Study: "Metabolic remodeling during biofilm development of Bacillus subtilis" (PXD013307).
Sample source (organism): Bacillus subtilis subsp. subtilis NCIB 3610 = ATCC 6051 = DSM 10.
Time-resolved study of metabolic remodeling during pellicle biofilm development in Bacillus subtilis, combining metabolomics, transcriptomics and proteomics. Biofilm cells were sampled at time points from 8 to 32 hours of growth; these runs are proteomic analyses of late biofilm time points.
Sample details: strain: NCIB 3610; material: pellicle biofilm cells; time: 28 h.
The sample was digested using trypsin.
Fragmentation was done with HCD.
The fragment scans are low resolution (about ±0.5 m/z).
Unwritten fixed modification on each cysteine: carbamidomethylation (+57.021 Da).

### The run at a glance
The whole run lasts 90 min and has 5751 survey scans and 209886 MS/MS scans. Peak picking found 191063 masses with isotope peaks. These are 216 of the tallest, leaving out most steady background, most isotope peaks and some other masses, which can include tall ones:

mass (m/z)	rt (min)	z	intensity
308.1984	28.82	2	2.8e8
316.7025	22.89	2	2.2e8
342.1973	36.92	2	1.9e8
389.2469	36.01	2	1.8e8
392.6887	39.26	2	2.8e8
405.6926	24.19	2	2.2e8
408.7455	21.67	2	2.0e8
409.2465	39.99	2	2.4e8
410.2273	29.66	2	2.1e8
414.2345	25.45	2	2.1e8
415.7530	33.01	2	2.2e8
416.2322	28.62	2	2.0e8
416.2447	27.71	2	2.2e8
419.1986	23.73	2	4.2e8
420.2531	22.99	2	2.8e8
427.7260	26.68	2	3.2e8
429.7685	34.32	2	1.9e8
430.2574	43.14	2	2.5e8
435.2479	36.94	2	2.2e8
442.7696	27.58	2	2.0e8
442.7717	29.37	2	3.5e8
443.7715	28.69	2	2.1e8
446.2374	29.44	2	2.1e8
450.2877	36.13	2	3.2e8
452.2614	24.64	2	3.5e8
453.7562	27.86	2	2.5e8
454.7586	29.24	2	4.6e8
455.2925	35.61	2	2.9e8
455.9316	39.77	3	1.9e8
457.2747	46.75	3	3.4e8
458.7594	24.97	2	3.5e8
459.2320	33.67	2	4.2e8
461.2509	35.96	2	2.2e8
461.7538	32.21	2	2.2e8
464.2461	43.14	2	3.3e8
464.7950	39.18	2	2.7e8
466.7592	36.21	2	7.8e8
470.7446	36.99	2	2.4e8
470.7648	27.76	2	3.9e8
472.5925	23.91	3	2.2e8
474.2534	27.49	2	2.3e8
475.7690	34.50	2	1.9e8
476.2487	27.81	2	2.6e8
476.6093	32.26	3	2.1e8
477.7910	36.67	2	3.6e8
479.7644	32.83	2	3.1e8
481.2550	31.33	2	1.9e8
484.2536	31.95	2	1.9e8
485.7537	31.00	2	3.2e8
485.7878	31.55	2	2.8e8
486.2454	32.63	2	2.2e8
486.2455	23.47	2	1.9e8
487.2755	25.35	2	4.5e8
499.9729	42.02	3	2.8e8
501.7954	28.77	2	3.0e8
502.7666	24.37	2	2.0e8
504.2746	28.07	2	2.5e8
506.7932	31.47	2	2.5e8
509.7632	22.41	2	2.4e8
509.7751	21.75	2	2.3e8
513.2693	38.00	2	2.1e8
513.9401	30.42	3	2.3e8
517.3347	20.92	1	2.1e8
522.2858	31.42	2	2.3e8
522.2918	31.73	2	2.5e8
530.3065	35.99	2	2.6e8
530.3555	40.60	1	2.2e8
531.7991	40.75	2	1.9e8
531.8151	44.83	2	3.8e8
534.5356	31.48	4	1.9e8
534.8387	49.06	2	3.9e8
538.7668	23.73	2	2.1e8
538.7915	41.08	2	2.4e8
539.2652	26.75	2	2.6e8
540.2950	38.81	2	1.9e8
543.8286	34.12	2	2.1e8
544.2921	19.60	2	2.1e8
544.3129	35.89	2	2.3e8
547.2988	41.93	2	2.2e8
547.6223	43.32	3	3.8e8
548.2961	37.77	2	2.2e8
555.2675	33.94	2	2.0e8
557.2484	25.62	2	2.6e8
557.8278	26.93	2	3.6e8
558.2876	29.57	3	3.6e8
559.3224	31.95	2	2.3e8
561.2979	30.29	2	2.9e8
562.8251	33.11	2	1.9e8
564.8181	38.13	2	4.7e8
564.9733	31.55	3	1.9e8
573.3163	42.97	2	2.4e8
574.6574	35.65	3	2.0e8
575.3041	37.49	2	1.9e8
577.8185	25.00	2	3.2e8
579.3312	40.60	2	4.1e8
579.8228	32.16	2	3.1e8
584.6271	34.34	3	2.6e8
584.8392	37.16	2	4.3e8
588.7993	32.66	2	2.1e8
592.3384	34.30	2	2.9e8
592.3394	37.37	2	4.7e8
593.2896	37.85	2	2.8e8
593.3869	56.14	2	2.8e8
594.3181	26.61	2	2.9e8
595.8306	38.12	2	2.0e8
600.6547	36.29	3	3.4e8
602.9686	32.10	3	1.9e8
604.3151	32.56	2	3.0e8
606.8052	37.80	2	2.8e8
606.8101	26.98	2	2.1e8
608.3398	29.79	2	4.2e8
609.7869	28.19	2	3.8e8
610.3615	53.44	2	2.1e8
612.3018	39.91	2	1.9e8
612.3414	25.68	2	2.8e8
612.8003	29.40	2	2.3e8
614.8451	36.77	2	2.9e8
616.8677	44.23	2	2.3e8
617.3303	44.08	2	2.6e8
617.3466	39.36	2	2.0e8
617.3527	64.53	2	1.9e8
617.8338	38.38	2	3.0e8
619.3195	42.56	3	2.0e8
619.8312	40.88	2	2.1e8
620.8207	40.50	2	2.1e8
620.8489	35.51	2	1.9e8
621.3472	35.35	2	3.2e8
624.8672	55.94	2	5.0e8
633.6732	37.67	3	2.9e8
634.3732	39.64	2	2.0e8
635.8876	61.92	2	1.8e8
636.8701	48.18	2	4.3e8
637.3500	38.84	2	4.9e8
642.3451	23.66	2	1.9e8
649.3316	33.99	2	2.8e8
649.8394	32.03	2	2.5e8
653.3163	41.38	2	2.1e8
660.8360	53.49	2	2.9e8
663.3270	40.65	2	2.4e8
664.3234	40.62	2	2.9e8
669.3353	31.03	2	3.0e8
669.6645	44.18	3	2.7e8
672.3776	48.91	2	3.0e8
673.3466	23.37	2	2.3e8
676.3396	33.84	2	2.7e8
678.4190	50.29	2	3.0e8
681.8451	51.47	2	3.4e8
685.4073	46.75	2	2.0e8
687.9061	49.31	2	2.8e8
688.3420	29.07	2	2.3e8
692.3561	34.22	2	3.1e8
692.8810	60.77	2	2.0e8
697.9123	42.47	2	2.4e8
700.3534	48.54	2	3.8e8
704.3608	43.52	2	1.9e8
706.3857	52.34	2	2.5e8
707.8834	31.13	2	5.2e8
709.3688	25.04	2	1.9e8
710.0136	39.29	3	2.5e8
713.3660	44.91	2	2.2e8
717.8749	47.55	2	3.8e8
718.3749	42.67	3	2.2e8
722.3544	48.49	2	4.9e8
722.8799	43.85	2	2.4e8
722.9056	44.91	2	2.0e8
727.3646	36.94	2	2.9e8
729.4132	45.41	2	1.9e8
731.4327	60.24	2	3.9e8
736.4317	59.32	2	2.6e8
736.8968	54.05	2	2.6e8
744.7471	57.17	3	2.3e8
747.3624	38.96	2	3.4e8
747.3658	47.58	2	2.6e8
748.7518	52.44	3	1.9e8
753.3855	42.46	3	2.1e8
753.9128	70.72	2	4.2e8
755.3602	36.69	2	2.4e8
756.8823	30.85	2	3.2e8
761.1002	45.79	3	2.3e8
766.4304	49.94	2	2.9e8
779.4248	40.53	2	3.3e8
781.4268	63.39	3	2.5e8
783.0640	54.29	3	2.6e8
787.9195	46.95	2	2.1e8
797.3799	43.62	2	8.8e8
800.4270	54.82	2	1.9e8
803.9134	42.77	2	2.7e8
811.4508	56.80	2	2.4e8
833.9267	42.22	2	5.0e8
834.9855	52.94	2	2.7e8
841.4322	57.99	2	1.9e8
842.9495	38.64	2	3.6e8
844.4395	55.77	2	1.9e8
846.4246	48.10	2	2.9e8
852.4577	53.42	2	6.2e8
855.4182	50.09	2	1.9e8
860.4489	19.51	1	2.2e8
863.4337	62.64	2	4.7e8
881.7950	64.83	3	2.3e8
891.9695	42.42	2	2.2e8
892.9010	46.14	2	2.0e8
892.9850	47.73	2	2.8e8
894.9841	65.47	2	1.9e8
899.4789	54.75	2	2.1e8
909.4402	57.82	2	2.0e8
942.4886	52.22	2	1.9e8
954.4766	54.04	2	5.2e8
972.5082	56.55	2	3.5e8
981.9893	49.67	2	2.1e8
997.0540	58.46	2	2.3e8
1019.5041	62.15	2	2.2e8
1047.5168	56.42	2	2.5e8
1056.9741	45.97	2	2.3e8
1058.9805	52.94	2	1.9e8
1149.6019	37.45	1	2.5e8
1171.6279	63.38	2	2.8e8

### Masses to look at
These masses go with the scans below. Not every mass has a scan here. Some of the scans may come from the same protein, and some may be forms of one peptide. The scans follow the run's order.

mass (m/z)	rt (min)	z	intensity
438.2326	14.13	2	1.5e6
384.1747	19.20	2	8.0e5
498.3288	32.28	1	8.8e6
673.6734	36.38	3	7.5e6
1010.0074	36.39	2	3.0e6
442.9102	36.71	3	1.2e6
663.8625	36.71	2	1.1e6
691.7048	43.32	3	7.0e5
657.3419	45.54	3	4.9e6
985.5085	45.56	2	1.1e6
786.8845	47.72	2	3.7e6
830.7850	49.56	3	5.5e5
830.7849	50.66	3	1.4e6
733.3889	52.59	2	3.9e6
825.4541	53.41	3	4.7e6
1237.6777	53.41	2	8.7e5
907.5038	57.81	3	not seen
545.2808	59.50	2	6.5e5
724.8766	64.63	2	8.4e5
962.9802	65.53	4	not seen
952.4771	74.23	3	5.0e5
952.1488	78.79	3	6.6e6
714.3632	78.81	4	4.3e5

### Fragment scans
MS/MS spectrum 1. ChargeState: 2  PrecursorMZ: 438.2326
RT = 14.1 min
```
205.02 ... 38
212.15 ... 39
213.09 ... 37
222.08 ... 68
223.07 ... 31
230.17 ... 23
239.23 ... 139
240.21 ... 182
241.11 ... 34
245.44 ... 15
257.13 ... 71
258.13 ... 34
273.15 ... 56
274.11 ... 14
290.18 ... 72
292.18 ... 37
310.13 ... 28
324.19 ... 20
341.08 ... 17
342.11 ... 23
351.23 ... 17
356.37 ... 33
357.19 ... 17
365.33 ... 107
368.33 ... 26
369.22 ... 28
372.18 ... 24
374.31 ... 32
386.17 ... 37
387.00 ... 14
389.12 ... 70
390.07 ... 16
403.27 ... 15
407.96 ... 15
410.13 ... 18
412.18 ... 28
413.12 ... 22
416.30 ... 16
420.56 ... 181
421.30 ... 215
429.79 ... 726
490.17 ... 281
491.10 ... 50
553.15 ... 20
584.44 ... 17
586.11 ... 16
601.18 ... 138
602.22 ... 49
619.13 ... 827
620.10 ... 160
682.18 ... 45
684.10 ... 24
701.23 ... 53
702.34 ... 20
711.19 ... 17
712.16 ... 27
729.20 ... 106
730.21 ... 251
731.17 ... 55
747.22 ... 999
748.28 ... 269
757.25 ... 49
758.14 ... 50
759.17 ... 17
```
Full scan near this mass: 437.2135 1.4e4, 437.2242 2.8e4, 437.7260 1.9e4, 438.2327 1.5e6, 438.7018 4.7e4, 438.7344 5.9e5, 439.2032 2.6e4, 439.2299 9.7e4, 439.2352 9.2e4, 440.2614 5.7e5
Call: KQETVDR (confident, 99%)
Protein: Uncharacterized oxidoreductase YvrD (yvrD, O34782)
Fragment matches: b2-H2O 239.23 | b2-NH3 240.21 | b2 257.13 | y2 290.18 | y6-H2O²⁺ 365.33 | b3-NH3 369.22 | y3-NH3 372.18 | b3 386.17 | y3 389.12 | y3 iso1 390.07 | y4 490.17 | y4 iso1 491.10 | y5-H2O 601.18 | y5 619.13 | y5 iso1 620.10 | b6 701.23 | b6 iso1 702.34 | y6-H2O 729.20 | y6-NH3 730.21 | y6-NH3 iso1 731.17 | y6 747.22 | y6 iso1 748.28

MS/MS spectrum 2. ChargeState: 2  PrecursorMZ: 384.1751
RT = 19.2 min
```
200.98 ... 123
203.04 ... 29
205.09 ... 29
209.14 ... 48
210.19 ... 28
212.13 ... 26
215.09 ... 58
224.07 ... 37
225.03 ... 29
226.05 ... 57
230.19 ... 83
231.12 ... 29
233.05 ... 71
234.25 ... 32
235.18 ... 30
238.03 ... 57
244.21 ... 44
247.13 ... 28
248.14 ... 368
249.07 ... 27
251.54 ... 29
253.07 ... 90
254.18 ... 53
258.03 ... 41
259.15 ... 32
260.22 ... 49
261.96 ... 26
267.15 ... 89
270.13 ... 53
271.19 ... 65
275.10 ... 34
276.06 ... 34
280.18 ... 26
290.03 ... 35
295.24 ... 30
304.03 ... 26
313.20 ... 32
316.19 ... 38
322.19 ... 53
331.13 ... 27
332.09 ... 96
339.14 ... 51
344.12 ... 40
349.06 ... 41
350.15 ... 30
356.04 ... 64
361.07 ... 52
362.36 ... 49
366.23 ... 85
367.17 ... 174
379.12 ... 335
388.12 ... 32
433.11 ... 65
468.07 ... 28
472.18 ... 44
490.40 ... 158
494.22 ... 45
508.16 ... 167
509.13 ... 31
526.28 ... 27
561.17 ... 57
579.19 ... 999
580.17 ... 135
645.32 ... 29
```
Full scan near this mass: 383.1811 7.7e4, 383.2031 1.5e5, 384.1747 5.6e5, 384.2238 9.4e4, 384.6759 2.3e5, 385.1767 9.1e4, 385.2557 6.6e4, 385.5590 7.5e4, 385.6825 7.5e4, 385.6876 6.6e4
Call: GMAEMTK (likely, 80%) or something unlisted (unlikely, 20%)
Protein: Uncharacterized oxidoreductase YvrD (yvrD, O34782), if the peptide is right
Fragment matches: y2-H2O 230.19 | y2 248.14 | y3 379.12 | y4 508.16 | y4 iso1 509.13 | y5 579.19 | y5 iso1 580.17

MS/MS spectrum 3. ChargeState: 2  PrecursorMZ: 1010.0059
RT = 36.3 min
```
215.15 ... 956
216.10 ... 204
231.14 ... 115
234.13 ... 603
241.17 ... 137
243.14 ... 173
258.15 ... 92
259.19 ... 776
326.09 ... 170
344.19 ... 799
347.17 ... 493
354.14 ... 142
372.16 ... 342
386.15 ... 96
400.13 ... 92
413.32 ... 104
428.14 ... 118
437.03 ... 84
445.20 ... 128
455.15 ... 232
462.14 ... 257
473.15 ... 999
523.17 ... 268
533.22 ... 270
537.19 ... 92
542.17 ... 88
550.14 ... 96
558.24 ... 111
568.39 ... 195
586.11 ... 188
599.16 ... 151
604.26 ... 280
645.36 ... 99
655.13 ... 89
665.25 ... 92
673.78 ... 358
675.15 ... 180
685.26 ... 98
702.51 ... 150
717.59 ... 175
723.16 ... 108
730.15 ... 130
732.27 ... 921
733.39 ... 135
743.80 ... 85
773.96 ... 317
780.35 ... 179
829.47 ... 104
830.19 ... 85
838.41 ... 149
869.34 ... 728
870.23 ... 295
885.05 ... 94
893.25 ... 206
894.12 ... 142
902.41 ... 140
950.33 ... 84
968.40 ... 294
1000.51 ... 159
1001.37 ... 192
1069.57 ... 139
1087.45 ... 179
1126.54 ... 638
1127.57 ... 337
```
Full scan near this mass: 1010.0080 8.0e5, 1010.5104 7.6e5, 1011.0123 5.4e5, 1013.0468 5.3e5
Call: TIEELSGYGTVHGAAADLSK (confident, 99%)
Protein: Uncharacterized oxidoreductase YvrD (yvrD, O34782)
Fragment matches: b2 215.15 | y2 234.13 | b3-H2O 326.09 | b3 344.19 | y3 347.17 | a4 or y4-NH3 445.20 | b4-H2O 455.15 | y4 462.14 | b4 473.15 | y5 533.22 | a5 558.24 | y6 604.26 | y13²⁺ or a6 645.36 | y14²⁺ 673.78 | y7 675.15 | b7 730.15 | y8 732.27 | y8 iso1 733.39 | y16²⁺ 773.96 | y17²⁺ 838.41 | y9 869.34 | y9 iso1 870.23 | b9 950.33 | y10 968.40 | y11 1069.57 | y12 1126.54 | y12 iso1 1127.57

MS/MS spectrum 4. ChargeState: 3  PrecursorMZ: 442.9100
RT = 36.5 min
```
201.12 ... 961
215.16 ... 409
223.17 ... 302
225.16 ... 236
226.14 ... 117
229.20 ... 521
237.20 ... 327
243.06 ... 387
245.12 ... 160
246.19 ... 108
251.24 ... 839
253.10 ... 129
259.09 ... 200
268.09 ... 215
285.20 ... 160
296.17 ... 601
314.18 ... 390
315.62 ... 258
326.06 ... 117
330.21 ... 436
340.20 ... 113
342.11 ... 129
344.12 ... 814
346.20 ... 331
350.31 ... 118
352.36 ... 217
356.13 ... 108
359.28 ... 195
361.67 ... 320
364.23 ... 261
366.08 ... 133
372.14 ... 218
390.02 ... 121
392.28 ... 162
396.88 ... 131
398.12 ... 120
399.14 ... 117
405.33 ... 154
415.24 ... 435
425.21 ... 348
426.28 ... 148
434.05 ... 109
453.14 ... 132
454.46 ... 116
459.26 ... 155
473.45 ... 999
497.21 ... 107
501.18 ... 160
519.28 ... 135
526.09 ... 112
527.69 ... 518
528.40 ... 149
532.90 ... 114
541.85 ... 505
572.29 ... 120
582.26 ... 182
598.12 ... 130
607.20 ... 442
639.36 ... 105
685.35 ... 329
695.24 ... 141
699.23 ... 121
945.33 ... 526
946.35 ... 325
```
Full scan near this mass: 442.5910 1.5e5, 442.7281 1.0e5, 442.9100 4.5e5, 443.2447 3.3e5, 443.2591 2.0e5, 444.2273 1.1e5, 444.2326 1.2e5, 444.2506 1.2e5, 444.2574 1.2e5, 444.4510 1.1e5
Call: HLLHESIDHIL (confident, 99%)
Protein: SPbeta prophage-derived uncharacterized protein YopH (yopH, O31930)
Fragment matches: a2 223.17 | y2 245.12 | b2 or b4²⁺ 251.24 | b5²⁺ 315.62 | b3-H2O 346.20 | b6-H2O²⁺ 350.31 | b6²⁺ 359.28 | b9³⁺ 361.67 | b3 364.23 | b8²⁺ 473.45 | y4 497.21 | b4 501.18 | b9-H2O²⁺ 532.90 | b9²⁺ 541.85 | b8 945.33 | b8 iso1 946.35

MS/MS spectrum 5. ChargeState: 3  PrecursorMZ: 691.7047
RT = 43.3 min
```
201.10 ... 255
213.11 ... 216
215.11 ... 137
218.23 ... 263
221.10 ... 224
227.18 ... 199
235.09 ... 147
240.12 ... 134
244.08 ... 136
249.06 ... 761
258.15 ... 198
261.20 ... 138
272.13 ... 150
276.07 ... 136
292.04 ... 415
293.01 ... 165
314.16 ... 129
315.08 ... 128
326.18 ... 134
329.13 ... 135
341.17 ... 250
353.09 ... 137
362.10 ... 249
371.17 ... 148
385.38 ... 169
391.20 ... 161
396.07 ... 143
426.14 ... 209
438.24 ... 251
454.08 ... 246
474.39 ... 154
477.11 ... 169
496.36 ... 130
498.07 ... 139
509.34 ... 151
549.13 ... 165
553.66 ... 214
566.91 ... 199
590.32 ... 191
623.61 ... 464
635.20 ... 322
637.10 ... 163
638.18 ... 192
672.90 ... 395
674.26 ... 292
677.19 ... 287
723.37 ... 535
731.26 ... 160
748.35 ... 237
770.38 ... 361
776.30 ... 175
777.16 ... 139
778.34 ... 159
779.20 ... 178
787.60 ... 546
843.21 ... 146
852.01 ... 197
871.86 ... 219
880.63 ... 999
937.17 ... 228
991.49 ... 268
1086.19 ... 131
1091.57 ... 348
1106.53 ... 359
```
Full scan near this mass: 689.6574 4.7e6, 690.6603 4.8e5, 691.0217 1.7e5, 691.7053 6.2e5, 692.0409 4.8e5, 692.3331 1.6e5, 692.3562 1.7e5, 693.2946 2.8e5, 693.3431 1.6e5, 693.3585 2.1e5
Call: EALGEQTVIISRPEFIDR (confident, 99%)
Protein: Probable molybdenum cofactor guanylyltransferase (mobA, O31701)
Fragment matches: b2 201.10 | y2-H2O 272.13 | b3 314.16 | b4-H2O 353.09 | b4 371.17 | y9²⁺ 566.91 | y10²⁺ 623.61 | y11²⁺ 672.90 | y12²⁺ 723.37 | y6 776.30 | y13²⁺ 787.60 | y14²⁺ 852.01 | y15²⁺ 880.63 | y16²⁺ 937.17

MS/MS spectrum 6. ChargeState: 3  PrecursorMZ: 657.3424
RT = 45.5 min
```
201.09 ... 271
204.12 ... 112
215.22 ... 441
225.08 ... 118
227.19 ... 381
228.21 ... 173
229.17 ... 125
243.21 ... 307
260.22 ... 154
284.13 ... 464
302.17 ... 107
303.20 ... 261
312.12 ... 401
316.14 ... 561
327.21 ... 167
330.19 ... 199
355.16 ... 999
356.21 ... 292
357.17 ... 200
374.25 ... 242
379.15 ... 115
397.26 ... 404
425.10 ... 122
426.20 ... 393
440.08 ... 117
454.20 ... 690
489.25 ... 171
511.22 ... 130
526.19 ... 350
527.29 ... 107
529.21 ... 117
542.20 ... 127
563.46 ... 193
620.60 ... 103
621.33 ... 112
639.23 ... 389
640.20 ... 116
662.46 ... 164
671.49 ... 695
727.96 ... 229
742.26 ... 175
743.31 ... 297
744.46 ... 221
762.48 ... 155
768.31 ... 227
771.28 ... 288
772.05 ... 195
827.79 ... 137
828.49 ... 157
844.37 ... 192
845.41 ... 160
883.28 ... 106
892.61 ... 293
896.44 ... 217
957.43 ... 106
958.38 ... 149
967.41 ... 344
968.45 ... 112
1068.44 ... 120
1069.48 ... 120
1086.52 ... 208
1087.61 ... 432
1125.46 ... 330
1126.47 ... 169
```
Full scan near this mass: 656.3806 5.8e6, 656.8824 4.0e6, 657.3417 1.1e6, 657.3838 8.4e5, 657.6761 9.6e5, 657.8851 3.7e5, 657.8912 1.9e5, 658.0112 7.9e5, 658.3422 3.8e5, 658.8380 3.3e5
Call: SVELSITDGTAQELEHLK (confident, 99%)
Protein: SPbeta prophage-derived uncharacterized protein YopH (yopH, O31930)
Fragment matches: b4²⁺ 215.22 | y2 260.22 | b3 316.14 | y3-H2O 379.15 | y3 397.26 | y4 526.19 | y4 iso1 527.29 | y10²⁺ 563.46 | y11²⁺ 620.60 | y5 639.23 | y5 iso1 640.20 | y12²⁺ 671.49 | y13²⁺ 727.96 | y14-H2O²⁺ 762.48 | y6 768.31 | y14²⁺ 771.28 | y15²⁺ 827.79 | y16²⁺ 892.61 | y7 896.44 | y8 967.41 | y8 iso1 968.45 | y9 1068.44 | y10 1125.46 | y10 iso1 1126.47

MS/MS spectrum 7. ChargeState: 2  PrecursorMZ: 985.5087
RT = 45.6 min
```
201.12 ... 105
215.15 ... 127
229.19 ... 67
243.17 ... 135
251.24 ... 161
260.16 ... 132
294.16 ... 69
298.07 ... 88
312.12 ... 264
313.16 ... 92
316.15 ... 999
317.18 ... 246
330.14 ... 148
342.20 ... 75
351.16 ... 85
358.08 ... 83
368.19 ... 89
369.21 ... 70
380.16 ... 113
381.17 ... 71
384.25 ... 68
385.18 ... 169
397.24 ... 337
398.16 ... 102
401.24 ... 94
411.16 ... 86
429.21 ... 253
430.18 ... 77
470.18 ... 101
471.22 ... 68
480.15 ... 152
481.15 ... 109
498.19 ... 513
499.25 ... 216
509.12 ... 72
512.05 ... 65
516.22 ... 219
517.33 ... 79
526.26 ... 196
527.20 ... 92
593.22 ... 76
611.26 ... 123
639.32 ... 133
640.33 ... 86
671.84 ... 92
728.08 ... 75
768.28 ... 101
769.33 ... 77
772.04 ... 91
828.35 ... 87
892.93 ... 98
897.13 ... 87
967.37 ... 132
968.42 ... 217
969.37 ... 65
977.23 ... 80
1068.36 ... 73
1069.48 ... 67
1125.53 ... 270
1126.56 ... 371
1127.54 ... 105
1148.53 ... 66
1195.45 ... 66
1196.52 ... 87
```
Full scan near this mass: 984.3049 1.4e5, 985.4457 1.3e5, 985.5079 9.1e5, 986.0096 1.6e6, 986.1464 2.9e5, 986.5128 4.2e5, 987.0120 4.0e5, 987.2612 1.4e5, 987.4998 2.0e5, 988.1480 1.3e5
Same neutral mass as scan 6, at another charge and at about the same time. The peaks in common include that scan's y2, y3, y4, y5, y6, y8, y10 and y13²⁺.
Call: SVELSITDGTAQELEHLK (confident, 99%)
Protein: SPbeta prophage-derived uncharacterized protein YopH (yopH, O31930)
Fragment matches: y2-NH3 243.17 | y2 260.16 | b3-H2O 298.07 | b3 316.15 | y3-NH3 380.16 | y3 397.24 | y3 iso1 398.16 | a4 401.24 | b4-H2O 411.16 | b4 429.21 | b4 iso1 430.18 | b5-H2O 498.19 | b5-H2O iso1 499.25 | b5 516.22 | b5 iso1 517.33 | y4 526.26 | y4 iso1 527.20 | b6-H2O 611.26 | y5 639.32 | y13²⁺ 728.08 | y6 768.28 | y15²⁺ or b8-NH3 828.35 | y8 967.37 | y10 1125.53

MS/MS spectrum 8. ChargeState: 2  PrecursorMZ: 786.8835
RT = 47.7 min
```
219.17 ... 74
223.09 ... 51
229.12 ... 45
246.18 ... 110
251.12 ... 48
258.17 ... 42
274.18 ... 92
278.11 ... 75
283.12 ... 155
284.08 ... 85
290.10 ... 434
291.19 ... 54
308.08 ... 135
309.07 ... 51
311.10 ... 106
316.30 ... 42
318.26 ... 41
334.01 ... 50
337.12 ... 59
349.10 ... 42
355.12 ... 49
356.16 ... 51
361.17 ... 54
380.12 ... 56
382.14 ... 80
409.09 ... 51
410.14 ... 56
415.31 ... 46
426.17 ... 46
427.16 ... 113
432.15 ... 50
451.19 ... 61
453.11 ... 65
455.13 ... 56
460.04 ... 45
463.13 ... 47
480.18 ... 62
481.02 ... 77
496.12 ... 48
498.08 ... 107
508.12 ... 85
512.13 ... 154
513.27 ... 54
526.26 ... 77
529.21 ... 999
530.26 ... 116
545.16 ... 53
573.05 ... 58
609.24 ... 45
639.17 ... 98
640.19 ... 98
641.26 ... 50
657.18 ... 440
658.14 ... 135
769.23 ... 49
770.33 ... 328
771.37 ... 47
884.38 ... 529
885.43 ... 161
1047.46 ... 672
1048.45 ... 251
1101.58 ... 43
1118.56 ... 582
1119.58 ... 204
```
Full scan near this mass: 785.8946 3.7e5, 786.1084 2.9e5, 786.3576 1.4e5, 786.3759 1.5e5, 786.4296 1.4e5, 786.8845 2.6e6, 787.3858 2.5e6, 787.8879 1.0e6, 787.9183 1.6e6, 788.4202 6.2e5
Call: GSYFAYNIQPWAR (confident, 99%)
Protein: SPbeta prophage-derived uncharacterized protein YopH (yopH, O31930)
Fragment matches: y2-NH3 229.12 | y2 246.18 | b3-H2O 290.10 | b3 308.08 | a4 427.16 | y3 432.15 | b4 455.13 | a5 498.08 | b5-H2O 508.12 | y4-NH3 512.13 | y4-NH3 iso1 513.27 | b5 526.26 | y4 529.21 | y4 iso1 530.26 | y5-H2O 639.17 | y5-NH3 640.19 | y5-NH3 iso1 641.26 | y5 657.18 | y5 iso1 658.14 | y6 770.33 | y6 iso1 771.37 | y7 884.38 | y7 iso1 885.43 | y8 1047.46 | y8 iso1 1048.45 | y9 1118.56 | y9 iso1 1119.58

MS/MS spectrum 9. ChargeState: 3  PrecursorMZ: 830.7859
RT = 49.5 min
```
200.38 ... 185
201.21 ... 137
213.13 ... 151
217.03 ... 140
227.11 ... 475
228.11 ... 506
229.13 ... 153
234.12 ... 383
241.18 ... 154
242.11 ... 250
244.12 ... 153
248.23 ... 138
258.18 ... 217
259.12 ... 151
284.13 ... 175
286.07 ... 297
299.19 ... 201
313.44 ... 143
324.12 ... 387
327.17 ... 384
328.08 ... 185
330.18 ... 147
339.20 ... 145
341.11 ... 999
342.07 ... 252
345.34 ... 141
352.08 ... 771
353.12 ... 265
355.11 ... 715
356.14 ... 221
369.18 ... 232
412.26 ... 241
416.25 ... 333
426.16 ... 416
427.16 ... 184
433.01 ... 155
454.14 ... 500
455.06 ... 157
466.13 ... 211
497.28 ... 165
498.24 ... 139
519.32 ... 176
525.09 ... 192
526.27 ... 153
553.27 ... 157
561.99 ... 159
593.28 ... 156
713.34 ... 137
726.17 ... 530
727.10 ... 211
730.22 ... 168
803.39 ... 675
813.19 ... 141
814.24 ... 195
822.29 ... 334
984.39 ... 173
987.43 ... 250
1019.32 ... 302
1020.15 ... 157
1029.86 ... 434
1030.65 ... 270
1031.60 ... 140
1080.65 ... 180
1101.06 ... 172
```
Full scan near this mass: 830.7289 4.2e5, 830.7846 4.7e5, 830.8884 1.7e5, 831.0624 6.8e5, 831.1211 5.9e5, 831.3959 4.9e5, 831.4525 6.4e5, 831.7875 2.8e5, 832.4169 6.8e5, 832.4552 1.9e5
Call: ILNIASEAGVKPLPTM(+15.99)IPYSMTK (probable, 90%)
Protein: Uncharacterized oxidoreductase YvrD (yvrD, O34782)
Fragment matches: b2 227.11 | y2 248.23 | b3-NH3 324.12 | b3 341.11 | b4 454.14 | b4 iso1 455.06 | y4 466.13 | a5 497.28 | b5 525.09 | a7 713.34 | y6 726.17 | y6 iso1 727.10 | y19²⁺ 1019.32

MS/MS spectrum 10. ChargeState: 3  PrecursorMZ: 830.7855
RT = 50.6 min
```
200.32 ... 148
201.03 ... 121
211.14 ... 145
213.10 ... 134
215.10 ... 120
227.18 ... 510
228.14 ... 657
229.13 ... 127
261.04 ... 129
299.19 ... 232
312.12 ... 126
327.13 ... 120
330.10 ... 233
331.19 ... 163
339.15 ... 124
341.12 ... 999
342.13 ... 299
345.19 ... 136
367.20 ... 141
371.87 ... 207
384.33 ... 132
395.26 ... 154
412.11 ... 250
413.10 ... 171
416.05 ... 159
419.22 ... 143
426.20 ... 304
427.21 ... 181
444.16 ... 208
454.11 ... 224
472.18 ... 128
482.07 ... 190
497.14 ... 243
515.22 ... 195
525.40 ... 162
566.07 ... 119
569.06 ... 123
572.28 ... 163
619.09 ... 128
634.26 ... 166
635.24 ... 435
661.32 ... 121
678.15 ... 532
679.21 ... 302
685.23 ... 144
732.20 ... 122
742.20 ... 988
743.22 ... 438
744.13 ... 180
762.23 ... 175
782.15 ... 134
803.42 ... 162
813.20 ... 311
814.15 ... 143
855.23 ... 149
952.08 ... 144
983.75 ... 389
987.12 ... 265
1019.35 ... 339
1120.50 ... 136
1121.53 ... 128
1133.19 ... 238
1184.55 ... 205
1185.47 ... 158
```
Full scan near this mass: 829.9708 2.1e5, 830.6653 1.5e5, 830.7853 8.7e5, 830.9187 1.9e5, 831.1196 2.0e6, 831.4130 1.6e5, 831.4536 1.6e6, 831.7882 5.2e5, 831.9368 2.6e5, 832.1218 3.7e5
Same precursor as scan 9. A modification may sit on another residue here, which would move the fragments between the two sites. The peaks in common include that scan's b2, b3, b4, b5 and y19²⁺.
Call: ILNIASEAGVKPLPTMIPYSM(+15.99)TK (probable, 90%)
Protein: Uncharacterized oxidoreductase YvrD (yvrD, O34782)
Fragment matches: b2 227.18 | b3 341.12 | y3 395.26 | b4 454.11 | y4 482.07 | b5 525.40 | y6 742.20 | y6 iso1 743.22 | y13²⁺ 762.23 | y7 855.23 | y18²⁺ 983.75 | y19²⁺ 1019.35 | y10 1184.55 | y10 iso1 1185.47

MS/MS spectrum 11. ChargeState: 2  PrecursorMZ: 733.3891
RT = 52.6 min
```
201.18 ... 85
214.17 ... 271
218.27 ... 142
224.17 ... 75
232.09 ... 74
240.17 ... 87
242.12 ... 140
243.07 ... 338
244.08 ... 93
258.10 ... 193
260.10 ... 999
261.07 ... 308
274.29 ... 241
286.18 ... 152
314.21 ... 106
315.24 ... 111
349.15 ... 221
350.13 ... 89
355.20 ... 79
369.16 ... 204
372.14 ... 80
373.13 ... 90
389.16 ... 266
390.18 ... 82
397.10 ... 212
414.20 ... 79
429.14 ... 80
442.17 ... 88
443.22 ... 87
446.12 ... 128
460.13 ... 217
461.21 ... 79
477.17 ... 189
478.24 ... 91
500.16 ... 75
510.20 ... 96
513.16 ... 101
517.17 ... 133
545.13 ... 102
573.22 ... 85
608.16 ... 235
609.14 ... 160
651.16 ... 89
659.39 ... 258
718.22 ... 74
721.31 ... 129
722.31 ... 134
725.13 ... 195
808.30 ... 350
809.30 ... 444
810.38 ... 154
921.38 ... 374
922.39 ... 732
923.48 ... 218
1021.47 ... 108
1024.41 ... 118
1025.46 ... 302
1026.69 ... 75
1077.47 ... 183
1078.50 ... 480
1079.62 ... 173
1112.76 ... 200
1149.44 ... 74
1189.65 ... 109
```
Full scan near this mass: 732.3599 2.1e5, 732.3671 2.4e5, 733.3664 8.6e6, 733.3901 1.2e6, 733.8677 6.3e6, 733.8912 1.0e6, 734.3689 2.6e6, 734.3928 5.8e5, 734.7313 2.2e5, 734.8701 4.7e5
Call: QILSPYIFDDVR (probable, 90%)
Protein: SPbeta prophage-derived uncharacterized protein YopH (yopH, O31930)
Fragment matches: a2 214.17 | b2-H2O 224.17 | b2 242.12 | y2 274.29 | b3 355.20 | y3-NH3 372.14 | y3 389.16 | y3 iso1 390.18 | a4 414.20 | b4 442.17 | y5 651.16 | y8 1024.41 | b9 1077.47

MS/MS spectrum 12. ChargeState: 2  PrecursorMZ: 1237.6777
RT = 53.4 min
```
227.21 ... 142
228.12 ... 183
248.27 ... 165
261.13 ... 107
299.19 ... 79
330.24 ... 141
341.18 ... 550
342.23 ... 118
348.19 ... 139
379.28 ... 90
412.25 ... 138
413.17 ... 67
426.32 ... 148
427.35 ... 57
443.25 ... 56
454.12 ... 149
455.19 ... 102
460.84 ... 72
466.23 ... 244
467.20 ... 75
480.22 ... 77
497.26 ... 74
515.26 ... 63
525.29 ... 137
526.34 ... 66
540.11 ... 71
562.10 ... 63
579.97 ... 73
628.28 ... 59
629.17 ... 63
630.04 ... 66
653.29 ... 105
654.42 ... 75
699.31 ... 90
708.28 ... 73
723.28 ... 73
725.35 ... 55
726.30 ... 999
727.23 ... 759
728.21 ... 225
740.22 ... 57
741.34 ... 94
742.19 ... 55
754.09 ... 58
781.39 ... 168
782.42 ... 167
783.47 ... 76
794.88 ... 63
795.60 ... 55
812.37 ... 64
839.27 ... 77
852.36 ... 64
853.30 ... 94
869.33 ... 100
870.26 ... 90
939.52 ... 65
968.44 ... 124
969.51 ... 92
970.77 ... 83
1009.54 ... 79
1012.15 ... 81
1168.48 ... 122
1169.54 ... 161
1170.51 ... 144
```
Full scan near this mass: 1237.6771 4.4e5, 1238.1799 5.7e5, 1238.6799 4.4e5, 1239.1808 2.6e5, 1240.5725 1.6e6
Against scan 10, this peptide measures about 15.99 Da lighter. Recurring here: that scan's b2, b3, b4 and b5. Moved by the same mass: scan 10's y3 to 379.28, y4 to 466.23, y6 to 726.30, y7 to 839.27, y10 to 1168.48.
Call: ILNIASEAGVKPLPTMIPYSMTK (confident, 99%)
Protein: Uncharacterized oxidoreductase YvrD (yvrD, O34782)
Fragment matches: b2 227.21 | y2 248.27 | b3 341.18 | y3 379.28 | a4 426.32 | b4 454.12 | y4 466.23 | y4 iso1 467.20 | a5 497.26 | b5 525.29 | y5 629.17 | y6-H2O 708.28 | b7-H2O 723.28 | y6 726.30 | b7 741.34 | b7 iso1 742.19 | y13²⁺ 754.09 | b8 812.37 | y7 839.27 | b9-NH3 852.36 | b9 869.33 | b10 968.44 | b10 iso1 969.51 | y10 1168.48

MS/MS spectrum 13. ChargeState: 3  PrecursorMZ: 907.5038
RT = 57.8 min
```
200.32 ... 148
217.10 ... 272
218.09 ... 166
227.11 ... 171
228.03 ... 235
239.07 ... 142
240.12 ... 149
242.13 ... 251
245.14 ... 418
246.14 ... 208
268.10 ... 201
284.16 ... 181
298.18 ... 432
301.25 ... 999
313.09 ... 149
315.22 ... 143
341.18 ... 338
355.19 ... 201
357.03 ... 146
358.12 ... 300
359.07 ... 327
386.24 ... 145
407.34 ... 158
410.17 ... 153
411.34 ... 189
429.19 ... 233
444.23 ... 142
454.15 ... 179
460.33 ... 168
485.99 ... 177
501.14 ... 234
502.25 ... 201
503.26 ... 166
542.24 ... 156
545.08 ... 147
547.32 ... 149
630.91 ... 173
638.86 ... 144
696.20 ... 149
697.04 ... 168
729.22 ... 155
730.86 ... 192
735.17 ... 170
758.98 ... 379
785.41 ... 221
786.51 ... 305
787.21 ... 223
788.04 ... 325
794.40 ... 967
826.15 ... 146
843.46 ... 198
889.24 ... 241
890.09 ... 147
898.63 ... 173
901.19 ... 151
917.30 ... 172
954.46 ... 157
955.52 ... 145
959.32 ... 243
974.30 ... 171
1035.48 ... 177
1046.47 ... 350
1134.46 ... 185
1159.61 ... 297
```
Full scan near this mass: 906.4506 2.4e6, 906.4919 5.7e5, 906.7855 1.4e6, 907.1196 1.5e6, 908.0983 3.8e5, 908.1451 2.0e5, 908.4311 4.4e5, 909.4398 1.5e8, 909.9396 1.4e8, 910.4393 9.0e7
Call: LMIAGADAVVPISDGQVQPLIAIYHK picked at isotope +1 (likely, 70%) or something unlisted (unlikely, 30%)
Protein: Probable molybdenum cofactor guanylyltransferase (mobA, O31701), if the peptide is right
Fragment matches: a2 217.10 | b2-H2O 227.11 | b2 245.14 | y2 284.16 | b3 358.12 | b4 or y3-H2O 429.19 | y4-H2O or y9²⁺ 542.24 | y14²⁺ 785.41 | y23³⁺ 788.04 | prec-H2O³⁺ 901.19 | y8 954.46

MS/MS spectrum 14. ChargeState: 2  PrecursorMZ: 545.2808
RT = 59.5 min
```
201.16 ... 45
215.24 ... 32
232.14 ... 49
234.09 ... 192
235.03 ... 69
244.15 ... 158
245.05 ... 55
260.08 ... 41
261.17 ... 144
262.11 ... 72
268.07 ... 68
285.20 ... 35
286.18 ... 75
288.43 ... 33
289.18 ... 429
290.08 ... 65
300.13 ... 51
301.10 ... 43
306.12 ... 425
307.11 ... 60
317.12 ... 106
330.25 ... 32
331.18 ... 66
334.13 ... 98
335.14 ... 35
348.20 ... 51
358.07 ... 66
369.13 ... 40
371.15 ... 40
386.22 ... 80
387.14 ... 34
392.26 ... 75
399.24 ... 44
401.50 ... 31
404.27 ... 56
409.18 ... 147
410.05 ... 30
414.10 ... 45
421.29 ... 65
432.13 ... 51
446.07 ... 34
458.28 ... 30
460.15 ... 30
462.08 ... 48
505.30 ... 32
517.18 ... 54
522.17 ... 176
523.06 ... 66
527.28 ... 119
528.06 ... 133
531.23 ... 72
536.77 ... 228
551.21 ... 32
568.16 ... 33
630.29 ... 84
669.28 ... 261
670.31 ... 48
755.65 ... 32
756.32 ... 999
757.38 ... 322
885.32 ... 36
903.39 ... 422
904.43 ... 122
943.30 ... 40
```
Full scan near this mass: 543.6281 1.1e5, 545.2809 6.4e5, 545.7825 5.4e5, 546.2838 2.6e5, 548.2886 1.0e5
Call: WFSFLFSR (confident, 99%)
Protein: Uncharacterized protein YxkF (yxkF, P94359)
Fragment matches: y2-H2O 244.15 | a2 306.12 | b2 334.13 | y3 409.18 | y3 iso1 410.05 | y4-NH3 505.30 | y4 522.17 | y4 iso1 523.06 | b4 568.16 | y5 669.28 | y5 iso1 670.31 | y6 756.32 | y6 iso1 757.38 | y7-H2O 885.32 | y7 903.39 | y7 iso1 904.43

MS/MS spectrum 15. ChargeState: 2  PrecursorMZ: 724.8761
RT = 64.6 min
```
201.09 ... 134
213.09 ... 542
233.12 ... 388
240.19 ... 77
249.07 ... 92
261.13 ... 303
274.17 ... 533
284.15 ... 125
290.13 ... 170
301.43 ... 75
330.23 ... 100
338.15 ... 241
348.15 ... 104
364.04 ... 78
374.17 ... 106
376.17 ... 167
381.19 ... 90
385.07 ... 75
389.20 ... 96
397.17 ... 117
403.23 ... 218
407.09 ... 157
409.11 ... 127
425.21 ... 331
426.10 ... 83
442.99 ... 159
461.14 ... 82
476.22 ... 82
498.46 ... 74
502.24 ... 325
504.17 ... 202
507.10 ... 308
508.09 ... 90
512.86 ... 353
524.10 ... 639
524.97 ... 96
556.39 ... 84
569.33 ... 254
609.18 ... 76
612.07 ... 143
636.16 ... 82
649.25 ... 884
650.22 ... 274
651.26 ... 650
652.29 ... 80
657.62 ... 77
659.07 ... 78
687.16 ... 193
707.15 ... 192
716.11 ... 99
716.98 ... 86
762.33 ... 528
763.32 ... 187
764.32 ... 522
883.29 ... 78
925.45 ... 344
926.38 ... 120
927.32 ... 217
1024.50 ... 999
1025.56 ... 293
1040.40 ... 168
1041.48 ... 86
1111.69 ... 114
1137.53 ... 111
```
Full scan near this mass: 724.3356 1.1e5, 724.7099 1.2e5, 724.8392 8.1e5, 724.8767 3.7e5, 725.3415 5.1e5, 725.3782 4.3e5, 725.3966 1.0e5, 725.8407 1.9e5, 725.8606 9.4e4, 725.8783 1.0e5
Relative to scan 11, the neutral mass is about 17.03 Da lighter. Recurring here: scan 11's y2, y3, y5 and y8. Moved by the same mass: that scan's b3 to 338.15, b4 to 425.21.
Call: (-17.03)-QILSPYIFDDVR (confident, 99%)
Protein: SPbeta prophage-derived uncharacterized protein YopH (yopH, O31930)
Fragment matches: y2 274.17 | b3 338.15 | y3 389.20 | a4 397.17 | b4-H2O 407.09 | b4 425.21 | b4 iso1 426.10 | y4 504.17 | y8²⁺ 512.86 | y9²⁺ 556.39 | y5 651.26 | y5 iso1 652.29 | prec-H2O²⁺ 716.11 | y6 764.32 | y7 927.32 | y8 1024.50 | y8 iso1 1025.56

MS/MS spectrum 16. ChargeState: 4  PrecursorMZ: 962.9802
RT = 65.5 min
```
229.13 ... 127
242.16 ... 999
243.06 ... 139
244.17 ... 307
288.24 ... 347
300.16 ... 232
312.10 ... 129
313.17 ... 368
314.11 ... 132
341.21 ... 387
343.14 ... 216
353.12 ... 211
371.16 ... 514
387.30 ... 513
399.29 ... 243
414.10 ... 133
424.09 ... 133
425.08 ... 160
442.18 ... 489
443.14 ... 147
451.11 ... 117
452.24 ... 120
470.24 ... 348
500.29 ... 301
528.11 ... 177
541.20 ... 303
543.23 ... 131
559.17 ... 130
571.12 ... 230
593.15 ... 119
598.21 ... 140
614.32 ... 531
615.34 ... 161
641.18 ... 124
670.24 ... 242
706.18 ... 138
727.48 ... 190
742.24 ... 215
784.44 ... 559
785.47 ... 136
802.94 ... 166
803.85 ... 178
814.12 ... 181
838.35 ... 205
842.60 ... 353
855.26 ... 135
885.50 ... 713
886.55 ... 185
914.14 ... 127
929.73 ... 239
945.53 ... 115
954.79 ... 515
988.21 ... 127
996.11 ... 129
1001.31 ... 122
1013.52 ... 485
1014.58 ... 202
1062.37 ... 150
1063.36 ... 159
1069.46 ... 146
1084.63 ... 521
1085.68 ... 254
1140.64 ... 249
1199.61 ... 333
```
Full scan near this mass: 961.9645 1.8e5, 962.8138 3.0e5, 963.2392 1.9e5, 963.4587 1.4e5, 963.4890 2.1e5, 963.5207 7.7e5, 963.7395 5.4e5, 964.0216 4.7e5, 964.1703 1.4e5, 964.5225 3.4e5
Call: unknown

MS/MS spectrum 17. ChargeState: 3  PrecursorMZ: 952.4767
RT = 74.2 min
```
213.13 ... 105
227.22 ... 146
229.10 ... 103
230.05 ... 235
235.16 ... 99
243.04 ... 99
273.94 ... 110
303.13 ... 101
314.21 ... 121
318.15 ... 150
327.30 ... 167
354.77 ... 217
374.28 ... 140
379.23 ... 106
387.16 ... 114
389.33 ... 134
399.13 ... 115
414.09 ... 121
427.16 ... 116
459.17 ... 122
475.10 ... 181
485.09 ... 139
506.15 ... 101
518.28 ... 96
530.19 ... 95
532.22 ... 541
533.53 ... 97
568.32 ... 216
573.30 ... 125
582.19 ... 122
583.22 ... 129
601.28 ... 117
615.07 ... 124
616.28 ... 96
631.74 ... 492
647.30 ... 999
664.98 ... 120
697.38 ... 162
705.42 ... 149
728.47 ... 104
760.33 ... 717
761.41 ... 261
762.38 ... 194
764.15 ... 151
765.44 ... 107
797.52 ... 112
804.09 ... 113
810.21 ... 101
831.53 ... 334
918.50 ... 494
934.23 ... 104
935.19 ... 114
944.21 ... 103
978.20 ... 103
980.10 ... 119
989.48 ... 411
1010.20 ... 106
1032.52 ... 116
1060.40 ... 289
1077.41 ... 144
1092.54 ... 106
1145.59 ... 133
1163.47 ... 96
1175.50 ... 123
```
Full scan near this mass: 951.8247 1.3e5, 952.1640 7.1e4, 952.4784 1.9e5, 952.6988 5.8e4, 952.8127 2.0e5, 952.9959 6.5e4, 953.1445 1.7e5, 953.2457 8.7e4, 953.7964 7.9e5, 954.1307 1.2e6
Call: YATAEEVANTIVFLASDAASAIN(+0.98)GTAQR (confident, 98%)
Protein: Uncharacterized oxidoreductase YvrD (yvrD, O34782)
Fragment matches: b2 235.16 | y2 303.13 | b3-H2O 318.15 | y3 374.28 | y4 475.10 | b5-H2O 518.28 | y5 532.22 | y13²⁺ or b12²⁺ 631.74 | y6 647.30 | y7 760.33 | y7 iso1 761.41 | b7 764.15 | y16²⁺ or b15²⁺ 797.52 | y8 831.53 | y9 918.50 | b18²⁺ 934.23 | y10 989.48 | b10-H2O 1032.52 | y11 1060.40 | b11-H2O 1145.59 | b11 1163.47 | y12 1175.50

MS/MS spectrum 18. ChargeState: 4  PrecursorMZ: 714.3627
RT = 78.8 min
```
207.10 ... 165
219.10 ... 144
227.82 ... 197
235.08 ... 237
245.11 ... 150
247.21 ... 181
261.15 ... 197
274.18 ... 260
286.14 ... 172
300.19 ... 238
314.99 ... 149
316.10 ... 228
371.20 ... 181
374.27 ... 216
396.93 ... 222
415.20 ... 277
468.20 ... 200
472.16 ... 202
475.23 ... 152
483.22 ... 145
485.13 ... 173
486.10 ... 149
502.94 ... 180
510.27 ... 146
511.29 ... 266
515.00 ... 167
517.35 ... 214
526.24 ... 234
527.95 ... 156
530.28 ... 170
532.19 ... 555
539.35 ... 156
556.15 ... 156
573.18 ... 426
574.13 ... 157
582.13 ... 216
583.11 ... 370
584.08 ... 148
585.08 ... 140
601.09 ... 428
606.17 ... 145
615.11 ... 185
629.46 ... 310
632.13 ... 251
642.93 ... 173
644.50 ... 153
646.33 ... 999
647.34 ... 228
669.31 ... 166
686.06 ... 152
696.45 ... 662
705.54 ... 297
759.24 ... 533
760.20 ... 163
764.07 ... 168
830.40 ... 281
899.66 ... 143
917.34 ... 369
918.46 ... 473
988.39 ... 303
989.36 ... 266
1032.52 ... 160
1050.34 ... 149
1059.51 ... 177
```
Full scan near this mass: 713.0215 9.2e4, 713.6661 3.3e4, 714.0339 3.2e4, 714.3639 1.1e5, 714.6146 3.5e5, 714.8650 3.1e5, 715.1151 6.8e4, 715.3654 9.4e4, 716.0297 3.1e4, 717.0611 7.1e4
Compared with scan 17, this peptide measures about 0.99 Da lighter. The peaks in common include scan 17's b2, y3, y4 and y5.
Call: YATAEEVANTIVFLASDAASAINGTAQR (probable, 90%)
Protein: Uncharacterized oxidoreductase YvrD (yvrD, O34782)
Fragment matches: a2 207.10 | b2 235.08 | y2-NH3 286.14 | y3 374.27 | y4 475.23 | y5 532.19 | y6 646.33 | y6 iso1 647.34 | y7 759.24 | y7 iso1 760.20 | y8 830.40 | y9 917.34 | y10 988.39 | b10 1050.34 | y11 1059.51

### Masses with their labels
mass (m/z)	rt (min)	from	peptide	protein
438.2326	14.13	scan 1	KQETVDR	yvrD
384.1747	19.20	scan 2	GMAEMTK (uncertain)	yvrD, if the peptide is right
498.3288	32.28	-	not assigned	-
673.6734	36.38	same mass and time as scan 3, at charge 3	TIEELSGYGTVHGAAADLSK	yvrD
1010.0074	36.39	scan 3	TIEELSGYGTVHGAAADLSK	yvrD
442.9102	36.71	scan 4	HLLHESIDHIL	yopH
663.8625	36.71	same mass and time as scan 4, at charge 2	HLLHESIDHIL	yopH
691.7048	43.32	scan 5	EALGEQTVIISRPEFIDR	mobA
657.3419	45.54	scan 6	SVELSITDGTAQELEHLK	yopH
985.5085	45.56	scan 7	SVELSITDGTAQELEHLK	yopH
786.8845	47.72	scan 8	GSYFAYNIQPWAR	yopH
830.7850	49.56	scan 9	ILNIASEAGVKPLPTM(+15.99)IPYSMTK	yvrD
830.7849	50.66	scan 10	ILNIASEAGVKPLPTMIPYSM(+15.99)TK	yvrD
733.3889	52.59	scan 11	QILSPYIFDDVR	yopH
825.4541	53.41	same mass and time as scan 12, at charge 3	ILNIASEAGVKPLPTMIPYSMTK	yvrD
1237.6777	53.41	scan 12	ILNIASEAGVKPLPTMIPYSMTK	yvrD
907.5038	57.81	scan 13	LMIAGADAVVPISDGQVQPLIAIYHK picked at isotope +1 (uncertain)	mobA, if the peptide is right
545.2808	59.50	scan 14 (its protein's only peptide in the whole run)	WFSFLFSR	yxkF (rests on one peptide)
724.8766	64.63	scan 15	(-17.03)-QILSPYIFDDVR	yopH
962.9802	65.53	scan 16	not assigned	-
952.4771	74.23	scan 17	YATAEEVANTIVFLASDAASAIN(+0.98)GTAQR	yvrD
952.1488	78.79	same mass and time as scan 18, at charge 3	YATAEEVANTIVFLASDAASAINGTAQR	yvrD
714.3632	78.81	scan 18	YATAEEVANTIVFLASDAASAINGTAQR	yvrD

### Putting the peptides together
- Scans 1, 3, 9, 10, 12, 17 and 18: 4 peptides of Uncharacterized oxidoreductase YvrD (yvrD, O34782). These scans cover residues 40-66, 136-158 and 227-254 of its 263 residues. Scan 2 may belong here too.
- Scans 4, 6, 7, 8, 11 and 15: 4 peptides of SPbeta prophage-derived uncharacterized protein YopH (yopH, O31930). These scans cover residues 107-136, 148-160 and 168-178 of its 178 residues.